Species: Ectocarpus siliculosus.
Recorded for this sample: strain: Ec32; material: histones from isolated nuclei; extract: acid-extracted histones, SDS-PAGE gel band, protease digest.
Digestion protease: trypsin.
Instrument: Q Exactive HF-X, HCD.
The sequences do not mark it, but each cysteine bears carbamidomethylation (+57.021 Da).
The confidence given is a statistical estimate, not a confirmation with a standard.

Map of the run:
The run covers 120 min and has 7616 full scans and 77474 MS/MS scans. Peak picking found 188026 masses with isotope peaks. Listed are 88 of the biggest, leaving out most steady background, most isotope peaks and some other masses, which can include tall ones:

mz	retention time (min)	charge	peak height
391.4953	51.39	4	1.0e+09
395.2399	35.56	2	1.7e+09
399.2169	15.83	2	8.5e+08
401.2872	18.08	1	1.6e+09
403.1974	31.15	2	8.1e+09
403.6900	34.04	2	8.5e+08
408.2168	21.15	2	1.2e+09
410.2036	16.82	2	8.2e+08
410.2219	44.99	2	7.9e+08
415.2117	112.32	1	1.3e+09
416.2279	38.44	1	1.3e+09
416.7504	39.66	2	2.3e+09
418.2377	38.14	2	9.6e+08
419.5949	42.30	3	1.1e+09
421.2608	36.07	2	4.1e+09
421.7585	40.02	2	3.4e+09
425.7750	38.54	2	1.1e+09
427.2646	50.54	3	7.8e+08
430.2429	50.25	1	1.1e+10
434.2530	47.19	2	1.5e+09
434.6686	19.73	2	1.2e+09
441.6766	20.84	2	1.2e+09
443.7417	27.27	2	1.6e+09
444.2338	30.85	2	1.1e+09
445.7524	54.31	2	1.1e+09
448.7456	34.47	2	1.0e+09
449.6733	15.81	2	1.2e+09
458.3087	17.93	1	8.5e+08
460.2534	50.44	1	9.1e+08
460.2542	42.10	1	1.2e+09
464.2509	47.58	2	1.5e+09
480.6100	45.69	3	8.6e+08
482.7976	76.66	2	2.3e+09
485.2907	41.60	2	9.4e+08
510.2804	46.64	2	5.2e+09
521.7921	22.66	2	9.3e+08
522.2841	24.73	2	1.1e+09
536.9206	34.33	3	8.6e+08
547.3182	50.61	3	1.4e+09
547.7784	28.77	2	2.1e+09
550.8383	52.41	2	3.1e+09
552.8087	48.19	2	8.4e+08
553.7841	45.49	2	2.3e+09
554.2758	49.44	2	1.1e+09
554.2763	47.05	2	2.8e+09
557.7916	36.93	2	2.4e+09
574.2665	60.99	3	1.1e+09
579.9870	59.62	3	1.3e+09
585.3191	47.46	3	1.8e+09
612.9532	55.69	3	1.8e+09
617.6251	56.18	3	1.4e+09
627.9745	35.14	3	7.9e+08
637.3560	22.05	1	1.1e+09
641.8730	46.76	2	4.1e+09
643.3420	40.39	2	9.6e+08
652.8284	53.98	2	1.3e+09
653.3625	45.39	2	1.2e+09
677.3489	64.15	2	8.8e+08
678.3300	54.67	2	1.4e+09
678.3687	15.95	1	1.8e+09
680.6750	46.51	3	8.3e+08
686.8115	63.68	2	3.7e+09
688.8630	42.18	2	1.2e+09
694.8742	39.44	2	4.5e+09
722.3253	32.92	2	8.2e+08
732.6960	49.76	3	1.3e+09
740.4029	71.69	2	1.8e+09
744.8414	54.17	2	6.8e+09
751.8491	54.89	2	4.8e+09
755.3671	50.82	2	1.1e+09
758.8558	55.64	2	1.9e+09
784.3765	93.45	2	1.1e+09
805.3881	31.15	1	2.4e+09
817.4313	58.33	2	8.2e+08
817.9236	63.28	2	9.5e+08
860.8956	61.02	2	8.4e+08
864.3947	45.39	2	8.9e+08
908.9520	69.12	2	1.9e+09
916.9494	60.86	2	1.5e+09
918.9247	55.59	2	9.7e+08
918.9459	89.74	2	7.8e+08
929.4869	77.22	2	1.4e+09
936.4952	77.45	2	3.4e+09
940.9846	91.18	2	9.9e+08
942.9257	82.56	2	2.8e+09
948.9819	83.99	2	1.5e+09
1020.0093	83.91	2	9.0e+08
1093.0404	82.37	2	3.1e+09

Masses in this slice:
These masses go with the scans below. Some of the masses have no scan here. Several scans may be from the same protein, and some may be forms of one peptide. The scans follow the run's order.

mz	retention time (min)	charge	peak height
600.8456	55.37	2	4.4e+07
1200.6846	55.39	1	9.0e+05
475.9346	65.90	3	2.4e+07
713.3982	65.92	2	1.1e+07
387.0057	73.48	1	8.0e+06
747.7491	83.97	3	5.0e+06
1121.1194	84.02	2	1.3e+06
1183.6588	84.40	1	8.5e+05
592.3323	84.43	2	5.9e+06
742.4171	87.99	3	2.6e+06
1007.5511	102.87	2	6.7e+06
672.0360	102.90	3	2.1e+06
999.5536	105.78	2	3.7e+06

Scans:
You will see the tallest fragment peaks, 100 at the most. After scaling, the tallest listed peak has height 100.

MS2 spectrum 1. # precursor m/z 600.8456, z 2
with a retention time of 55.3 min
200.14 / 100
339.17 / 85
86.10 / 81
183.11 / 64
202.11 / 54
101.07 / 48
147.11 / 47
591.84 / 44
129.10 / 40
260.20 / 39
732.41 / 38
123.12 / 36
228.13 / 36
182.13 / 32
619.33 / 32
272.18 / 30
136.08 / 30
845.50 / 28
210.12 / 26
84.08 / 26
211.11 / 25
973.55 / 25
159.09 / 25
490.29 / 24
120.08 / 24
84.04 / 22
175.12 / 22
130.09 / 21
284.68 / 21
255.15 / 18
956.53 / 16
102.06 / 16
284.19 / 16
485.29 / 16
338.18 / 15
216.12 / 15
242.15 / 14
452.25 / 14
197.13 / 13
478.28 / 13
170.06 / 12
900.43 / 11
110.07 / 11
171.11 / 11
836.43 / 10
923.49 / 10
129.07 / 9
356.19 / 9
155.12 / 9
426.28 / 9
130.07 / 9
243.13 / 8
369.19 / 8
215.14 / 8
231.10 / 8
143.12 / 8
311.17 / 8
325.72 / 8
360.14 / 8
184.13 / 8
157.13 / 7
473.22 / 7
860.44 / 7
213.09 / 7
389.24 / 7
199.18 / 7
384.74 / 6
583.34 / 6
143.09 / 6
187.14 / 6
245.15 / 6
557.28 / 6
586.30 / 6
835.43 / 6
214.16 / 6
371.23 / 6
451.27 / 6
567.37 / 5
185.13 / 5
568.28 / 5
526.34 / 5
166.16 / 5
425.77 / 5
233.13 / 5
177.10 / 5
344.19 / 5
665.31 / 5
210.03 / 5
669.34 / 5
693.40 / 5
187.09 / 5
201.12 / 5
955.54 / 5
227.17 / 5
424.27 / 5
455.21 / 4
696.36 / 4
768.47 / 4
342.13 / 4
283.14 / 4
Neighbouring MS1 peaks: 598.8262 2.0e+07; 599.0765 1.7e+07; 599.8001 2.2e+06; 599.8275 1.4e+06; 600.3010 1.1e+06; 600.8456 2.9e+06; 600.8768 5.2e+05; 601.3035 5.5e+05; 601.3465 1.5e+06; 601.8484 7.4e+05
Ranked matches:
1) QVQLLETEIK [99%]
Peak labels:
m/z 147.11: y1 +K
m/z 260.20: y2 +I
m/z 389.24: y3 +E
m/z 490.29: y4 +T
m/z 619.33: y5 +E
m/z 732.41: y6 +L
m/z 845.50: y7 +L
m/z 973.55: y8 +Q
m/z 228.13: b2 +QV
m/z 129.10: y1-18
m/z 130.09: y1-17
m/z 371.23: y3-18
m/z 955.54: y8-18
m/z 956.53: y8-17
m/z 478.28: y8-18(2+)
m/z 210.12: b2-18
m/z 211.11: b2-17
m/z 338.18: b3-18
m/z 339.17: b3-17
m/z 451.27: b4-18
m/z 452.25: b4-17
m/z 693.40: b6-18
m/z 923.49: b8-18
m/z 101.07: a1
m/z 200.14: a2
m/z 591.84: p-18(2+)
m/z 199.18: int. LL-28
m/z 213.09: int. ET-18
m/z 214.16: int. QL-28
m/z 227.17: int. LL
m/z 231.10: int. ET
m/z 242.15: int. QL
m/z 342.13: int. ETE-18
m/z 360.14: int. ETE
m/z 473.22: int. LETE
m/z 84.04: imm(E-18)
m/z 84.08: imm(K-17)
m/z 86.10: imm(L/I)
m/z 102.06: imm(E)

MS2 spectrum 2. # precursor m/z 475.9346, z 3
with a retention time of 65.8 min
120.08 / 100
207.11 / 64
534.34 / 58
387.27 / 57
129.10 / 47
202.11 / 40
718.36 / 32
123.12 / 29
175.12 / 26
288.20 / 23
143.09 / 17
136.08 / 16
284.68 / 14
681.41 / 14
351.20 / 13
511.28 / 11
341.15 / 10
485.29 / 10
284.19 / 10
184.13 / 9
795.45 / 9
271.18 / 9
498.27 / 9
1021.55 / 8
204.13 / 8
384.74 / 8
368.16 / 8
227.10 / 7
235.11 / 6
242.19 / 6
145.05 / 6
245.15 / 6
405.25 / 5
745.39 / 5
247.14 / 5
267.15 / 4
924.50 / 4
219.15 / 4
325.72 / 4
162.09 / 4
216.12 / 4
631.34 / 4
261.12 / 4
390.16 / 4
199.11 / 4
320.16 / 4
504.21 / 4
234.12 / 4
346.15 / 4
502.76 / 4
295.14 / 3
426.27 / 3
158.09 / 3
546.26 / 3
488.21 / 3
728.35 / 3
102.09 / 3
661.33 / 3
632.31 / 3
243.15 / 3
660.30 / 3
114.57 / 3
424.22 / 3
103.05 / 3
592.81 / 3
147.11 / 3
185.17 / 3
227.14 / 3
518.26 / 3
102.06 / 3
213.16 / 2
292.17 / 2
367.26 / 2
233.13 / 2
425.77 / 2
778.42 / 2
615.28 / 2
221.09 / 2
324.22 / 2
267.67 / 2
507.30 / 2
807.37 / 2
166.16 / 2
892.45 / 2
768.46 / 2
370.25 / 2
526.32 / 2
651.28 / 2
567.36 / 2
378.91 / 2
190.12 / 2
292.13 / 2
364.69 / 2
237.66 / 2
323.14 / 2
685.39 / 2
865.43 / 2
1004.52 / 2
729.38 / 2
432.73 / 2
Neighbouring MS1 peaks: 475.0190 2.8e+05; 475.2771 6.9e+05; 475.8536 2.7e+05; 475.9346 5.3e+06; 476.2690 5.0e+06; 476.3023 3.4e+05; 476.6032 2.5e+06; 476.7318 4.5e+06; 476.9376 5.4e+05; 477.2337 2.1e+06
Ranked matches:
1) IKYPENFFVLR [99%]
Peak labels:
m/z 175.12: y1 +R
m/z 288.20: y2 +L
m/z 387.27: y3 +V
m/z 534.34: y4 +F
m/z 267.67: y4(2+)
m/z 681.41: y5 +F
m/z 795.45: y6 +N
m/z 924.50: y7 +E
m/z 1021.55: y8 +P
m/z 511.28: y8(2+)
m/z 592.81: y9(2+) +Y
m/z 242.19: b2 +IK
m/z 405.25: b3 +Y
m/z 631.34: b5 +PE
m/z 745.39: b6 +N
m/z 892.45: b7 +F
m/z 158.09: y1-17
m/z 271.18: y2-17
m/z 370.25: y3-17
m/z 778.42: y6-17
m/z 1004.52: y8-17
m/z 502.76: y8-17(2+)
m/z 364.69: b6-17(2+)
m/z 185.17: int. VL-28
m/z 199.11: int. PE-28
m/z 213.16: int. VL
m/z 219.15: int. FV-28
m/z 227.10: int. PE
m/z 233.13: int. YP-28
m/z 247.14: int. FV
m/z 261.12: int. YP
m/z 267.15: int. FF-28
m/z 292.17: int. KY
m/z 295.14: int. FF
m/z 323.14: int. PEN-18
m/z 341.15: int. PEN
m/z 390.16: int. YPE
m/z 488.21: int. PENF
m/z 504.21: int. YPEN
m/z 507.30: int. FFVL
m/z 518.26: int. KYPE
m/z 102.06: imm(E)
m/z 120.08: imm(F)
m/z 136.08: imm(Y)

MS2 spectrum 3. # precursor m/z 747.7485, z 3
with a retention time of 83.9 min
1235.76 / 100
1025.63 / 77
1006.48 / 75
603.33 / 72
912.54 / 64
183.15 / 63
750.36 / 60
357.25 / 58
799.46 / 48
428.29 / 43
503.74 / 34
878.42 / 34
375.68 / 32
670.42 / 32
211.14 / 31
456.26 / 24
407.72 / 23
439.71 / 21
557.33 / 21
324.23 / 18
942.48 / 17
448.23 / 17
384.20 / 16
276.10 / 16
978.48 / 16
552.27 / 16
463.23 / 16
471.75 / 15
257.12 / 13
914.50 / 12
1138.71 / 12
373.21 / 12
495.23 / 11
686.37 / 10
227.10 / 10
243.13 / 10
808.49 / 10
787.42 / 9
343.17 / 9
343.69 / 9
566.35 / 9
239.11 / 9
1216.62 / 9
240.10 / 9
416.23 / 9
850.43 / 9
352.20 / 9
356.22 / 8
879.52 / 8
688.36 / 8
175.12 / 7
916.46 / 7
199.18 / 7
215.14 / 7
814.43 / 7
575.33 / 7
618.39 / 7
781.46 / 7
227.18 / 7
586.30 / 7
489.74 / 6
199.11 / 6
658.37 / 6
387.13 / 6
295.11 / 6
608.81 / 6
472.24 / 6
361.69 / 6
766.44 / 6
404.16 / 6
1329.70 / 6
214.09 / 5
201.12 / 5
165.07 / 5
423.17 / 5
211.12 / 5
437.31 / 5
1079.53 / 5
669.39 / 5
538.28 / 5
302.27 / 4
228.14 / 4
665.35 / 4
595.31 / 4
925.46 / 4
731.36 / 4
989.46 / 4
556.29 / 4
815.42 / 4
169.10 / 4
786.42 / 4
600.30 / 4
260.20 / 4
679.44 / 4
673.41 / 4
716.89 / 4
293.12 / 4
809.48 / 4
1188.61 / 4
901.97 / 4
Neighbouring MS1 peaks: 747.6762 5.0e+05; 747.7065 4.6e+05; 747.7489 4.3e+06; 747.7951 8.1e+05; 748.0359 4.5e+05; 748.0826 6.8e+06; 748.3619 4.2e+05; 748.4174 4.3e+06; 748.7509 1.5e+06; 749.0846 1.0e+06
Ranked matches:
1) ARDIFM[+15.9949]QQPILLELEAPIK [99%]
Peak labels:
m/z 260.20: y2 +IK
m/z 357.25: y3 +P
m/z 428.29: y4 +A
m/z 557.33: y5 +E
m/z 670.42: y6 +L
m/z 799.46: y7 +E
m/z 912.54: y8 +L
m/z 1025.63: y9 +L
m/z 1138.71: y10 +I
m/z 1235.76: y11 +P
m/z 618.39: y11(2+)
m/z 228.14: b2 +AR
m/z 343.17: b3 +D
m/z 456.26: b4 +I
m/z 603.33: b5 +F
m/z 750.36: b6 +M[+15.9949]
m/z 375.68: b6(2+)
m/z 878.42: b7 +Q
m/z 439.71: b7(2+)
m/z 1006.48: b8 +Q
m/z 503.74: b8(2+)
m/z 552.27: b9(2+) +P
m/z 1216.62: b10 +I
m/z 608.81: b10(2+)
m/z 1329.70: b11 +L
m/z 665.35: b11(2+)
m/z 786.42: b13(2+) +LE
m/z 673.41: y12-18(2+)
m/z 211.12: b2-17
m/z 586.30: b5-17
m/z 686.37: b6-64
m/z 942.48: b8-64
m/z 989.46: b8-17
m/z 495.23: b8-17(2+)
m/z 600.30: b10-17(2+)
m/z 575.33: a5
m/z 850.43: a7
m/z 978.48: a8
m/z 169.10: int. AP
m/z 183.15: int. PI-28
m/z 199.18: int. IL-28
m/z 211.14: int. PI
m/z 215.14: int. LE-28
m/z 227.18: int. IL
m/z 243.13: int. LE
m/z 257.12: int. QQ
m/z 276.10: int. M[+15.9949]Q
m/z 295.11: int. FM[+15.9949]
m/z 324.23: int. PIL
m/z 356.22: int. LLE
m/z 404.16: int. M[+15.9949]QQ
m/z 423.17: int. FM[+15.9949]Q
m/z 437.31: int. PILL
m/z 566.35: int. PILLE
m/z 679.44: int. PILLEL

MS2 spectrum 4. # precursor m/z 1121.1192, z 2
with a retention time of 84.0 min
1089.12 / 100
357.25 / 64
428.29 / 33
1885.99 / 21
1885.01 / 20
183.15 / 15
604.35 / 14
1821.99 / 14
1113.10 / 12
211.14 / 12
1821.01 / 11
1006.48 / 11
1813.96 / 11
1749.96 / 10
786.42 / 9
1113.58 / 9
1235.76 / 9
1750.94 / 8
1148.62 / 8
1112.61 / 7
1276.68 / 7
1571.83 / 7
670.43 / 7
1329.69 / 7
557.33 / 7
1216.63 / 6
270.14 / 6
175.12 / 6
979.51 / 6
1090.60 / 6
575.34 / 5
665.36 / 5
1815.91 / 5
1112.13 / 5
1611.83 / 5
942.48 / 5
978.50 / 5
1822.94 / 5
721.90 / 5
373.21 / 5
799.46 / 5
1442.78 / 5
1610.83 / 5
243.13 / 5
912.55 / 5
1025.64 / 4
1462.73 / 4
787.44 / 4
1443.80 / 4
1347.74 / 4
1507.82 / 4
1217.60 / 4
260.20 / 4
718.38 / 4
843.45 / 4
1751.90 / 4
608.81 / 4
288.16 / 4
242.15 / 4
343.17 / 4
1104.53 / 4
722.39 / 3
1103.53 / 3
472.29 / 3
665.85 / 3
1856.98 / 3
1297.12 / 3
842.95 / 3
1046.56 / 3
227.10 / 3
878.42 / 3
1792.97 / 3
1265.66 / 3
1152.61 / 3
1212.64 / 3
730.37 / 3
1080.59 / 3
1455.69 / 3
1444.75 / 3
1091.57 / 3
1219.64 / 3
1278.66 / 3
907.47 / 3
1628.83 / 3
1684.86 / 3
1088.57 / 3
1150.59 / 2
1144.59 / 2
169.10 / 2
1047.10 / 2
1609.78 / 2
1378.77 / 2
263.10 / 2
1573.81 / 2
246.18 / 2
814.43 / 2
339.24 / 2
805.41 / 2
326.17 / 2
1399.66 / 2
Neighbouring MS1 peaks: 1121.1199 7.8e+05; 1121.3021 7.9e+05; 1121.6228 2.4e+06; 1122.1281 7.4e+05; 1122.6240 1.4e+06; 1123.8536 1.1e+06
The same neutral mass as scan 3, in a different charge state and at about the same time. The peaks in common include scan 3's y3, y4, y5, y6, y7, y8, y9 and y11.
Ranked matches:
1) ARDIFM[+15.9949]QQPILLELEAPIK [99%]
Peak labels:
m/z 260.20: y2 +IK
m/z 357.25: y3 +P
m/z 428.29: y4 +A
m/z 557.33: y5 +E
m/z 670.43: y6 +L
m/z 799.46: y7 +E
m/z 912.55: y8 +L
m/z 1025.64: y9 +L
m/z 1235.76: y11 +PI
m/z 343.17: b3 +ARD
m/z 878.42: b7
m/z 1006.48: b8 +Q
m/z 1103.53: b9 +P
m/z 1216.63: b10 +I
m/z 608.81: b10(2+)
m/z 1329.69: b11 +L
m/z 665.36: b11(2+)
m/z 1442.78: b12 +L
m/z 721.90: b12(2+)
m/z 1571.83: b13 +E
m/z 786.42: b13(2+)
m/z 842.95: b14(2+) +L
m/z 1813.96: b15 +E
m/z 907.47: b15(2+)
m/z 1885.01: b16 +A
m/z 339.24: y3-18
m/z 814.43: b7-64
m/z 942.48: b8-64
m/z 1507.82: b13-64
m/z 1749.96: b15-64
m/z 1089.12: p-64(2+)
m/z 1112.13: p-18(2+)
m/z 1112.61: p-17(2+)
m/z 843.45: b14(2+) iso1
m/z 1104.53: b9 iso1

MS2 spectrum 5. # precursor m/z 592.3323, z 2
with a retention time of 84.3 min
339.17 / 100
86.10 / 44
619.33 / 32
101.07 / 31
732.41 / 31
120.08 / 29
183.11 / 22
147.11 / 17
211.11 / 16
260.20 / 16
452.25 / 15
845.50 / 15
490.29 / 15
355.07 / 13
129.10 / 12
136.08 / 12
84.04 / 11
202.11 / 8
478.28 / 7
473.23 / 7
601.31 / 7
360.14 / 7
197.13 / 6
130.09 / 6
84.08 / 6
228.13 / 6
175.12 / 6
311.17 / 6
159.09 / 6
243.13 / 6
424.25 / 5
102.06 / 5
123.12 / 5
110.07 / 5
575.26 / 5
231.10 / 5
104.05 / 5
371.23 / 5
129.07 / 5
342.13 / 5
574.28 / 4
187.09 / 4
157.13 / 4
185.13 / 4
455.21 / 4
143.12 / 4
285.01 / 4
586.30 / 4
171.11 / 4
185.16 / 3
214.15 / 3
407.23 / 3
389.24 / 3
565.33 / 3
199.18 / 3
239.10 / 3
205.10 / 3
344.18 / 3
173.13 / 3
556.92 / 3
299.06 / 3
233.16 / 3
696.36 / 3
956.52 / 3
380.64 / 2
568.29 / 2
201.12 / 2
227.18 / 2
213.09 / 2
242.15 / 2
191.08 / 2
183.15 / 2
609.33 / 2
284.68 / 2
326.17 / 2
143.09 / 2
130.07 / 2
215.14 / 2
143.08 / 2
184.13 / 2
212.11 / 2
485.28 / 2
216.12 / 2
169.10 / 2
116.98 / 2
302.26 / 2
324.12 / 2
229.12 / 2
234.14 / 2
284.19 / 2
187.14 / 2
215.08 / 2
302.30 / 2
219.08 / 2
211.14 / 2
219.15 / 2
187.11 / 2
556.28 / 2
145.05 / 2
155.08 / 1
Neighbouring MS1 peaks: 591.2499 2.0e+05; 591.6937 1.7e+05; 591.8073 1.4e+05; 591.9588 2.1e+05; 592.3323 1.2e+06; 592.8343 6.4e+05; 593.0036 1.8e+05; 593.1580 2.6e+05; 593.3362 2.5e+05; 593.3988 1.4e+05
Compared with scan 1, this peptide measures about 17.03 Da lighter. The peaks in common include that scan's y1, y2, y3, y4, y5, y6 and y7. Shifted by that mass: scan 1's b2 to 211.11.
Ranked matches:
1) [-17.0265]-QVQLLETEIK [99%]
Peak labels:
m/z 147.11: y1 +K
m/z 260.20: y2 +I
m/z 389.24: y3 +E
m/z 490.29: y4 +T
m/z 619.33: y5 +E
m/z 732.41: y6 +L
m/z 845.50: y7 +L
m/z 211.11: b2 +[-17.0265]-QV
m/z 339.17: b3 +Q
m/z 452.25: b4 +L
m/z 565.33: b5 +L
m/z 129.10: y1-18
m/z 130.09: y1-17
m/z 371.23: y3-18
m/z 601.31: y5-18
m/z 478.28: y8-18(2+)
m/z 84.04: a1
m/z 183.11: a2
m/z 311.17: a3
m/z 424.25: a4
m/z 199.18: int. LL-28
m/z 213.09: int. ET-18
m/z 214.15: int. QL-28
m/z 215.14: int. LE-28
m/z 227.18: int. LL
m/z 228.13: int. VQ
m/z 231.10: int. ET
m/z 242.15: int. QL
m/z 243.13: int. LE
m/z 326.17: int. LET-18
m/z 342.13: int. ETE-18
m/z 344.18: int. LET
m/z 360.14: int. ETE
m/z 473.23: int. LETE
m/z 84.08: imm(K-17)
m/z 86.10: imm(L/I)
m/z 101.07: imm(Q)
m/z 102.06: imm(E)

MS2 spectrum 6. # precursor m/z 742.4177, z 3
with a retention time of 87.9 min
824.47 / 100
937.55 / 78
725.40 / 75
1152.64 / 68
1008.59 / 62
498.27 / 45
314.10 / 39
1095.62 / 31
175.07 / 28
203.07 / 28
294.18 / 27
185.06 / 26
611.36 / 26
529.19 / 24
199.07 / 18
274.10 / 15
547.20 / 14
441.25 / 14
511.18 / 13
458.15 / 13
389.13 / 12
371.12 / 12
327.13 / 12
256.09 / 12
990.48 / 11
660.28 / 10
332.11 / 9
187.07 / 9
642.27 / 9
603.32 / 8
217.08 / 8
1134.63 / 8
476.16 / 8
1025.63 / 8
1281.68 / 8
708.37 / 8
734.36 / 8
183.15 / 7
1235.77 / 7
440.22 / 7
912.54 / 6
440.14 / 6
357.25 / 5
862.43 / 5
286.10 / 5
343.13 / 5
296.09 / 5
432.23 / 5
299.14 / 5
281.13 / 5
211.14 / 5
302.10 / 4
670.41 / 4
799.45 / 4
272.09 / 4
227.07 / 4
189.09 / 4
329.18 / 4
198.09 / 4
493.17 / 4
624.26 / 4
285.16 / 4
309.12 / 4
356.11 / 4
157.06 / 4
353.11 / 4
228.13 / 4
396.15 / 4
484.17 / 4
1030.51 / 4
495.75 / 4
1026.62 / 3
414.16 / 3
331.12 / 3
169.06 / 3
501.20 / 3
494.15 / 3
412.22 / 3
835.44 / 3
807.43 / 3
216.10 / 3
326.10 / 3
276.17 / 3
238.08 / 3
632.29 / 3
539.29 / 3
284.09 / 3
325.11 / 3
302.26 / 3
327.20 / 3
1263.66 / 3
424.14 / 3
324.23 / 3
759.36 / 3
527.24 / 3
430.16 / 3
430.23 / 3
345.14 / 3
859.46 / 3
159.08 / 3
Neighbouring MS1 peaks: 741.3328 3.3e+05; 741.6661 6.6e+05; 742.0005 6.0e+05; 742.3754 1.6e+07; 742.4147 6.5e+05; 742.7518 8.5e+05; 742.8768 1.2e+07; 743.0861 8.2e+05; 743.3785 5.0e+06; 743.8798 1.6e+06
Compared with scan 3, the neutral mass is about 15.99 Da lighter. Recurring here: that scan's b5, y3, y6, y7, y8, y9 and y11. Shifted by that mass, divided by the ion's charge: that scan's b6 to 734.36, b7 to 862.43, b8 to 990.48, b8(2+) to 495.75.
Ranked matches:
1) ARDIFMQQPILLELEAPIK [90%]
Peak labels:
m/z 357.25: y3 +PIK
m/z 670.41: y6 +LEA
m/z 799.45: y7 +E
m/z 912.54: y8 +L
m/z 1025.63: y9 +L
m/z 1235.77: y11 +PI
m/z 603.32: b5
m/z 734.36: b6 +M
m/z 862.43: b7 +Q
m/z 990.48: b8 +Q
m/z 495.75: b8(2+)
m/z 327.20: y6-17(2+)
m/z 1008.59: y9-17
Likely also present: DSEGSALVNLGFFK, 2+, precursor 742.38. Ions: b2 203.07, y2 294.18, b3 332.11, b4 389.13, y3 441.25, b5 476.16, y4 498.27, b6 547.20, y5 611.36, b7 660.28, y6 725.40, b8 759.36, y7 824.47, y8 937.55, y10 1095.62, y11 1152.64

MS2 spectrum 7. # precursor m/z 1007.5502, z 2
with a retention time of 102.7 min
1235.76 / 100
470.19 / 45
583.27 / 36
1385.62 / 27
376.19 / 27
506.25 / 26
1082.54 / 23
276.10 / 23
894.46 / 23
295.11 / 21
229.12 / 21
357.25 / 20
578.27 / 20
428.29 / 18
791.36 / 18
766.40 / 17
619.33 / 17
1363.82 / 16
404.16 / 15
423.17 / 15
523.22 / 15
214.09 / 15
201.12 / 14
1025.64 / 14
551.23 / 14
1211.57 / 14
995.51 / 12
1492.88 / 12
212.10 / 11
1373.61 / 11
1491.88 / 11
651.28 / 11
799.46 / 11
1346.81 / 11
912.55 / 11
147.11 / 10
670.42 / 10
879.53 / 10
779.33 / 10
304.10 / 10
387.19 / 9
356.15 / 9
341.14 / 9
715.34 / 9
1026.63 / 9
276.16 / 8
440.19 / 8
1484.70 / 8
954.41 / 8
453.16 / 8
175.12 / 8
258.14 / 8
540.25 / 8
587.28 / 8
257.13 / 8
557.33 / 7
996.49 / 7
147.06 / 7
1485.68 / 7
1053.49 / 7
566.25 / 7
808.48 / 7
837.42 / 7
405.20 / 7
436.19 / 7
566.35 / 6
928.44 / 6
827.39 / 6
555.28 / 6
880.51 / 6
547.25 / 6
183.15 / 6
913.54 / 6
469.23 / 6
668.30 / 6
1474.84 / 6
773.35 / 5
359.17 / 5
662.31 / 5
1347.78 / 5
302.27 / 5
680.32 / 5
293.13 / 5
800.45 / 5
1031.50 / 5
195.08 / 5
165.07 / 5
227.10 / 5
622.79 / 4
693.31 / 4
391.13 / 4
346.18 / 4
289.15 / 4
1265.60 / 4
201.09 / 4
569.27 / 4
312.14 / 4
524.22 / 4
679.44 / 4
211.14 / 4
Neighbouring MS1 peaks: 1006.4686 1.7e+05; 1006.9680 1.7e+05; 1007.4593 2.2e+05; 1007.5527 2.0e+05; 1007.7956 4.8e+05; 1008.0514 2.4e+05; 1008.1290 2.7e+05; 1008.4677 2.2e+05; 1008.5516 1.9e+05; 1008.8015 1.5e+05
Compared with scan 3, the neutral mass is about 227.14 Da lighter. Shared peaks include that scan's y3, y4, y5, y6, y7, y8, y9 and y11. Moved by the same mass: scan 3's b4 to 229.12 (b2 here), b5 to 376.19 (b3 here), b6 to 523.22 (b4 here), b7 to 651.28 (b5 here).
Ranked matches:
1) DIFM[+15.9949]QQPILLELEAPIK [99%]
Peak labels:
m/z 147.11: y1 +K
m/z 357.25: y3 +PI
m/z 428.29: y4 +A
m/z 557.33: y5 +E
m/z 670.42: y6 +L
m/z 799.46: y7 +E
m/z 912.55: y8 +L
m/z 1025.64: y9 +L
m/z 1235.76: y11 +PI
m/z 1363.82: y12 +Q
m/z 1491.88: y13 +Q
m/z 229.12: b2 +DI
m/z 376.19: b3 +F
m/z 523.22: b4 +M[+15.9949]
m/z 651.28: b5 +Q
m/z 1346.81: y12-17
m/z 1474.84: y13-17
m/z 587.28: b5-64
m/z 201.12: a2
m/z 404.16: int. M[+15.9949]QQ
m/z 423.17: int. FM[+15.9949]Q
m/z 551.23: int. FM[+15.9949]QQ
m/z 566.35: int. PILLE
m/z 679.44: int. PILLEL
m/z 1492.88: y13 iso1

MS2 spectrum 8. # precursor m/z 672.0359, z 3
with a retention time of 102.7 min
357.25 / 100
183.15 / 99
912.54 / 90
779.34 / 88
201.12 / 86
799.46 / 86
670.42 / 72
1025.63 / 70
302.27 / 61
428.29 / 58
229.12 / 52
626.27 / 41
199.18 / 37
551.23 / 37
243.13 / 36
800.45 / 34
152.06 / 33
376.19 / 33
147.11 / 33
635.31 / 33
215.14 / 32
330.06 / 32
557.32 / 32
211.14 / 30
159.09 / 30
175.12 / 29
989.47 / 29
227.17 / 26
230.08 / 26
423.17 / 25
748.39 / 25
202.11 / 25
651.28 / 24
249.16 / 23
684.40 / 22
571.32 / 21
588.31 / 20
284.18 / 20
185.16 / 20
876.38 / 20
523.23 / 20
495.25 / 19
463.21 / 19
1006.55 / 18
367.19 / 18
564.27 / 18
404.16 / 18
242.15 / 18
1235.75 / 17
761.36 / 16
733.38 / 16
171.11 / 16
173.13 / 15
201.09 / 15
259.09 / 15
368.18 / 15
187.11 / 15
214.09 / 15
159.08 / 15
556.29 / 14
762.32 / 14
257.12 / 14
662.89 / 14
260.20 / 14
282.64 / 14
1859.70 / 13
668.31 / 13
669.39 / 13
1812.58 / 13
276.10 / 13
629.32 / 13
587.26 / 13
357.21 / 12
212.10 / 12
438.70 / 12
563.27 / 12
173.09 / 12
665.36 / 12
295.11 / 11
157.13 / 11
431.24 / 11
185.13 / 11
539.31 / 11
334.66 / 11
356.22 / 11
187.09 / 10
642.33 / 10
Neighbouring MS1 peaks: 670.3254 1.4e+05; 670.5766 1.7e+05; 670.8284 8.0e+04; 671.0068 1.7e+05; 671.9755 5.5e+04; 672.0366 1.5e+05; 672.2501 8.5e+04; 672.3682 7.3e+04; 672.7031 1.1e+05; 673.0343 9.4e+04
The same neutral mass as scan 7, at another charge and at about the same time. Recurring here: scan 7's y3, y4, y5, y6, y7, y8, y9 and y11.
Ranked matches:
1) DIFM[+15.9949]QQPILLELEAPIK [99%]
Peak labels:
m/z 147.11: y1 +K
m/z 260.20: y2 +I
m/z 357.25: y3 +P
m/z 428.29: y4 +A
m/z 557.32: y5 +E
m/z 670.42: y6 +L
m/z 799.46: y7 +E
m/z 912.54: y8 +L
m/z 1025.63: y9 +L
m/z 1235.75: y11 +PI
m/z 229.12: b2 +DI
m/z 376.19: b3 +F
m/z 523.23: b4 +M[+15.9949]
m/z 651.28: b5 +Q
m/z 779.34: b6 +Q
m/z 876.38: b7 +P
m/z 989.47: b8 +I
m/z 762.32: b6-17
m/z 201.12: a2
m/z 423.17: int. FM[+15.9949]Q
m/z 551.23: int. FM[+15.9949]QQ

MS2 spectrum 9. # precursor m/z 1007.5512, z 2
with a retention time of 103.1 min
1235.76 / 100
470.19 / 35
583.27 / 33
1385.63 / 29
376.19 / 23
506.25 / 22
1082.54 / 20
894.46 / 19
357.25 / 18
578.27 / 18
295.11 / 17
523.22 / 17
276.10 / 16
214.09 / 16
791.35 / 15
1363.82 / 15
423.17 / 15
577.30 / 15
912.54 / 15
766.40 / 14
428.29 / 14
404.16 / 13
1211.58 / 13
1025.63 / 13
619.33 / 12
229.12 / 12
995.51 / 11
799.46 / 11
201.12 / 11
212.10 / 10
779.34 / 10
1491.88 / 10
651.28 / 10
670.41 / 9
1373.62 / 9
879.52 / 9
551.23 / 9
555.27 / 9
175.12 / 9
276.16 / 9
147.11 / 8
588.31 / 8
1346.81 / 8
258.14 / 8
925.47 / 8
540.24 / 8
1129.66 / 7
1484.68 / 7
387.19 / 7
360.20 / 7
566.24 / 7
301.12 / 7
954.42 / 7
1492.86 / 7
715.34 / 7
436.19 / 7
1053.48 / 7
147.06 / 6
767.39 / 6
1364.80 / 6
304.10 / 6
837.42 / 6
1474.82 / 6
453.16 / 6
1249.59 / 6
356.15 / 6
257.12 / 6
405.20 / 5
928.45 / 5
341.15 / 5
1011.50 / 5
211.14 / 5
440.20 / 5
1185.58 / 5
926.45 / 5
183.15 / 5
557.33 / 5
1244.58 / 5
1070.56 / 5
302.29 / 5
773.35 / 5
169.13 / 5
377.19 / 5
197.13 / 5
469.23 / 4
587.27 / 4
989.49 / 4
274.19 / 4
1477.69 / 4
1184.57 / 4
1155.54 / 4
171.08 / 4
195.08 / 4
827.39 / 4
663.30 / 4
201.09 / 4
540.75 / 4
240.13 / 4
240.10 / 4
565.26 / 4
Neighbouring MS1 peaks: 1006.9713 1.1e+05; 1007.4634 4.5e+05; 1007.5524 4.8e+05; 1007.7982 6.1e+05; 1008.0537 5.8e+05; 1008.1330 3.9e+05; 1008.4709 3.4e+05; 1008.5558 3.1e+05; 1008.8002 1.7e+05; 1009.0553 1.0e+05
Same neutral mass as scan 8, in a different charge state and at about the same time. Shared peaks include scan 8's y3, y4, y5, y6, y7, y8, y9 and y11.
Ranked matches:
1) DIFM[+15.9949]QQPILLELEAPIK [99%]
Peak labels:
m/z 147.11: y1 +K
m/z 357.25: y3 +PI
m/z 428.29: y4 +A
m/z 557.33: y5 +E
m/z 670.41: y6 +L
m/z 799.46: y7 +E
m/z 912.54: y8 +L
m/z 1025.63: y9 +L
m/z 1235.76: y11 +PI
m/z 1363.82: y12 +Q
m/z 1491.88: y13 +Q
m/z 229.12: b2 +DI
m/z 376.19: b3 +F
m/z 523.22: b4 +M[+15.9949]
m/z 651.28: b5 +Q
m/z 779.34: b6 +Q
m/z 1346.81: y12-17
m/z 715.34: b6-64
m/z 201.12: a2
m/z 404.16: int. M[+15.9949]QQ
m/z 423.17: int. FM[+15.9949]Q
m/z 551.23: int. FM[+15.9949]QQ

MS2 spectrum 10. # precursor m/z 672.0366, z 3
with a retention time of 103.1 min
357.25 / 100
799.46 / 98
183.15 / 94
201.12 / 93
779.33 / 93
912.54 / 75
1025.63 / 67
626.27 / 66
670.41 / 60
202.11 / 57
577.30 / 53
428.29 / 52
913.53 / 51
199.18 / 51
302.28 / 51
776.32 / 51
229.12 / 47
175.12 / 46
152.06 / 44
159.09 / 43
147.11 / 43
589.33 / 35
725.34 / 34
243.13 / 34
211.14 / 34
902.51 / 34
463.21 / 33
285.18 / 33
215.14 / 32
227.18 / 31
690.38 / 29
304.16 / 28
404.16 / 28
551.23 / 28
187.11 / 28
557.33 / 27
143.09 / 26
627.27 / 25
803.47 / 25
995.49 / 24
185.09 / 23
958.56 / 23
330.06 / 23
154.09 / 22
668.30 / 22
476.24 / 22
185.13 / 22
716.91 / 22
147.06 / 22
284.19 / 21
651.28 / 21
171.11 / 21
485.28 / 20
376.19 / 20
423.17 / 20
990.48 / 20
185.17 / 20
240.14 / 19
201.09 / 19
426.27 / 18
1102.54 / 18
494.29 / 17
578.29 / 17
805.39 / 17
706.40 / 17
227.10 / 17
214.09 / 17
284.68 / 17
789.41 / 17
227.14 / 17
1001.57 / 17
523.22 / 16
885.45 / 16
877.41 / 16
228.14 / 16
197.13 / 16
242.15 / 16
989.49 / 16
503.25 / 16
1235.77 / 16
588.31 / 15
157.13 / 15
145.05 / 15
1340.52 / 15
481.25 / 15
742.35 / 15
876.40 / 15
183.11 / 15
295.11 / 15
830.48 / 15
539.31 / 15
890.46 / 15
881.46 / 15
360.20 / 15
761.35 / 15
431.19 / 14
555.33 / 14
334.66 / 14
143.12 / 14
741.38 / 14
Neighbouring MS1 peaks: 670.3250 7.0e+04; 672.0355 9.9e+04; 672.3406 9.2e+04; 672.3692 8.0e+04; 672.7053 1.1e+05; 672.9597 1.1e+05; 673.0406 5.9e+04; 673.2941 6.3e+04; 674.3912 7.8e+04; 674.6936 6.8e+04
Same neutral mass as scan 9, in a different charge state and at about the same time. Recurring here: that scan's y3, y4, y5, y6, y7, y8, y9 and y11.
Ranked matches:
1) DIFM[+15.9949]QQPILLELEAPIK [99%]
Peak labels:
m/z 147.11: y1 +K
m/z 357.25: y3 +PI
m/z 428.29: y4 +A
m/z 557.33: y5 +E
m/z 670.41: y6 +L
m/z 799.46: y7 +E
m/z 912.54: y8 +L
m/z 1025.63: y9 +L
m/z 1235.77: y11 +PI
m/z 229.12: b2 +DI
m/z 376.19: b3 +F
m/z 523.22: b4 +M[+15.9949]
m/z 651.28: b5 +Q
m/z 779.33: b6 +Q
m/z 876.40: b7 +P
m/z 989.49: b8 +I
m/z 1102.54: b9 +L
m/z 539.31: y5-18
m/z 201.12: a2
m/z 404.16: int. M[+15.9949]QQ
m/z 423.17: int. FM[+15.9949]Q
m/z 551.23: int. FM[+15.9949]QQ
m/z 877.41: b7 iso1

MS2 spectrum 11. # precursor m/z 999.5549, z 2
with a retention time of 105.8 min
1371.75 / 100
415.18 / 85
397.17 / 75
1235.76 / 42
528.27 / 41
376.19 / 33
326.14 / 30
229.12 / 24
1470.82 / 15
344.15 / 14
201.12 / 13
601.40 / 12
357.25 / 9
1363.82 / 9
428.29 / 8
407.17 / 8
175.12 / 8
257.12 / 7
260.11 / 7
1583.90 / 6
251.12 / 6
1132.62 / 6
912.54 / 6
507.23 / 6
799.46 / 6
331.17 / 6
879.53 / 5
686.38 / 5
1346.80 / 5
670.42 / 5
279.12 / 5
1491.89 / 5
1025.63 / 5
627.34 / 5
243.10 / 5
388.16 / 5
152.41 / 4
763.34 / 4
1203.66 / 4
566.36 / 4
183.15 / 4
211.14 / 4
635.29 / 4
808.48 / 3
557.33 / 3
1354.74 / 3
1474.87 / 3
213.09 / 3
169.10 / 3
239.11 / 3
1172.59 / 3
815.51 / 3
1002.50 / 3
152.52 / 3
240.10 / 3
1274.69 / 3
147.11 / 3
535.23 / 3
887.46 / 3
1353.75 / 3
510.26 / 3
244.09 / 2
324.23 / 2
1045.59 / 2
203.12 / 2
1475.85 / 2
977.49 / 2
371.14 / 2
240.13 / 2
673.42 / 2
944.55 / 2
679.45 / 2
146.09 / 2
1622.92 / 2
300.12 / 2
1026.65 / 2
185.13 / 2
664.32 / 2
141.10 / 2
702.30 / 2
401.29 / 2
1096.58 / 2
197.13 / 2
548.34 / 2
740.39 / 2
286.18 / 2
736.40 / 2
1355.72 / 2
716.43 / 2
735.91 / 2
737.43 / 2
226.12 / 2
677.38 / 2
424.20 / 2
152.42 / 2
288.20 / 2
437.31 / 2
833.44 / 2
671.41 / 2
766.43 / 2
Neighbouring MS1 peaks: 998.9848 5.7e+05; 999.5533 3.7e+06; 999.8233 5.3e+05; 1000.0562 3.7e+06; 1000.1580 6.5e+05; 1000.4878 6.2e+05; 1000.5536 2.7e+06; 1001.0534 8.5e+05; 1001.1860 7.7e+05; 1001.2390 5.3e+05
Compared with scan 7, the neutral mass is about 15.99 Da lighter. The peaks in common include that scan's y5, y6, y7, y8, y9, y11, y12 and y13. Moved by the same mass: scan 7's b4 to 507.23, b5 to 635.29.
Ranked matches:
1) DIFMQQPILLELEAPIK [99%]
Peak labels:
m/z 147.11: y1 +K
m/z 357.25: y3 +PI
m/z 428.29: y4 +A
m/z 557.33: y5 +E
m/z 670.42: y6 +L
m/z 799.46: y7 +E
m/z 912.54: y8 +L
m/z 1025.63: y9 +L
m/z 1235.76: y11 +PI
m/z 1363.82: y12 +Q
m/z 1491.89: y13 +Q
m/z 1622.92: y14 +M
m/z 229.12: b2 +DI
m/z 376.19: b3 +F
m/z 507.23: b4 +M
m/z 635.29: b5 +Q
m/z 763.34: b6 +Q
m/z 1346.80: y12-17
m/z 673.42: y12-18(2+)
m/z 1474.87: y13-17
m/z 737.43: y13-18(2+)
m/z 201.12: a2
m/z 324.23: int. PIL
m/z 388.16: int. MQQ
m/z 407.17: int. FMQ
m/z 437.31: int. PILL
m/z 535.23: int. FMQQ

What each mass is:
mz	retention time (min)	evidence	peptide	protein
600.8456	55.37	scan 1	QVQLLETEIK	Serine/threonine-protein phosphatase (D7G4T1)
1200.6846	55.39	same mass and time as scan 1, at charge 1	QVQLLETEIK	Serine/threonine-protein phosphatase (D7G4T1)
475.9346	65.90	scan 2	IKYPENFFVLR	Serine/threonine-protein phosphatase (D7G4T1)
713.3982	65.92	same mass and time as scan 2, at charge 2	IKYPENFFVLR	Serine/threonine-protein phosphatase (D7G4T1)
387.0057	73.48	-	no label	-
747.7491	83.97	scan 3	ARDIFM[+15.9949]QQPILLELEAPIK	Serine/threonine-protein phosphatase (D7G4T1)
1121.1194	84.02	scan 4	ARDIFM[+15.9949]QQPILLELEAPIK	Serine/threonine-protein phosphatase (D7G4T1)
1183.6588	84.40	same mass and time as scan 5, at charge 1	[-17.0265]-QVQLLETEIK	Serine/threonine-protein phosphatase (D7G4T1)
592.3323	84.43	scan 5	[-17.0265]-QVQLLETEIK	Serine/threonine-protein phosphatase (D7G4T1)
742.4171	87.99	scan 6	ARDIFMQQPILLELEAPIK	Serine/threonine-protein phosphatase (D7G4T1)
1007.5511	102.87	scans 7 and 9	DIFM[+15.9949]QQPILLELEAPIK	Serine/threonine-protein phosphatase (D7G4T1)
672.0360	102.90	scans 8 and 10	DIFM[+15.9949]QQPILLELEAPIK	Serine/threonine-protein phosphatase (D7G4T1)
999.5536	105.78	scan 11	DIFMQQPILLELEAPIK	Serine/threonine-protein phosphatase (D7G4T1)

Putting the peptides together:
- Scans 1, 2, 3, 4, 5, 6, 7, 8, 9, 10 and 11: 4 peptides of Serine/threonine-protein phosphatase (Esi_0058_0061, D7G4T1). These scans cover residues 29-38, 44-62 and 114-124 of its 339 residues.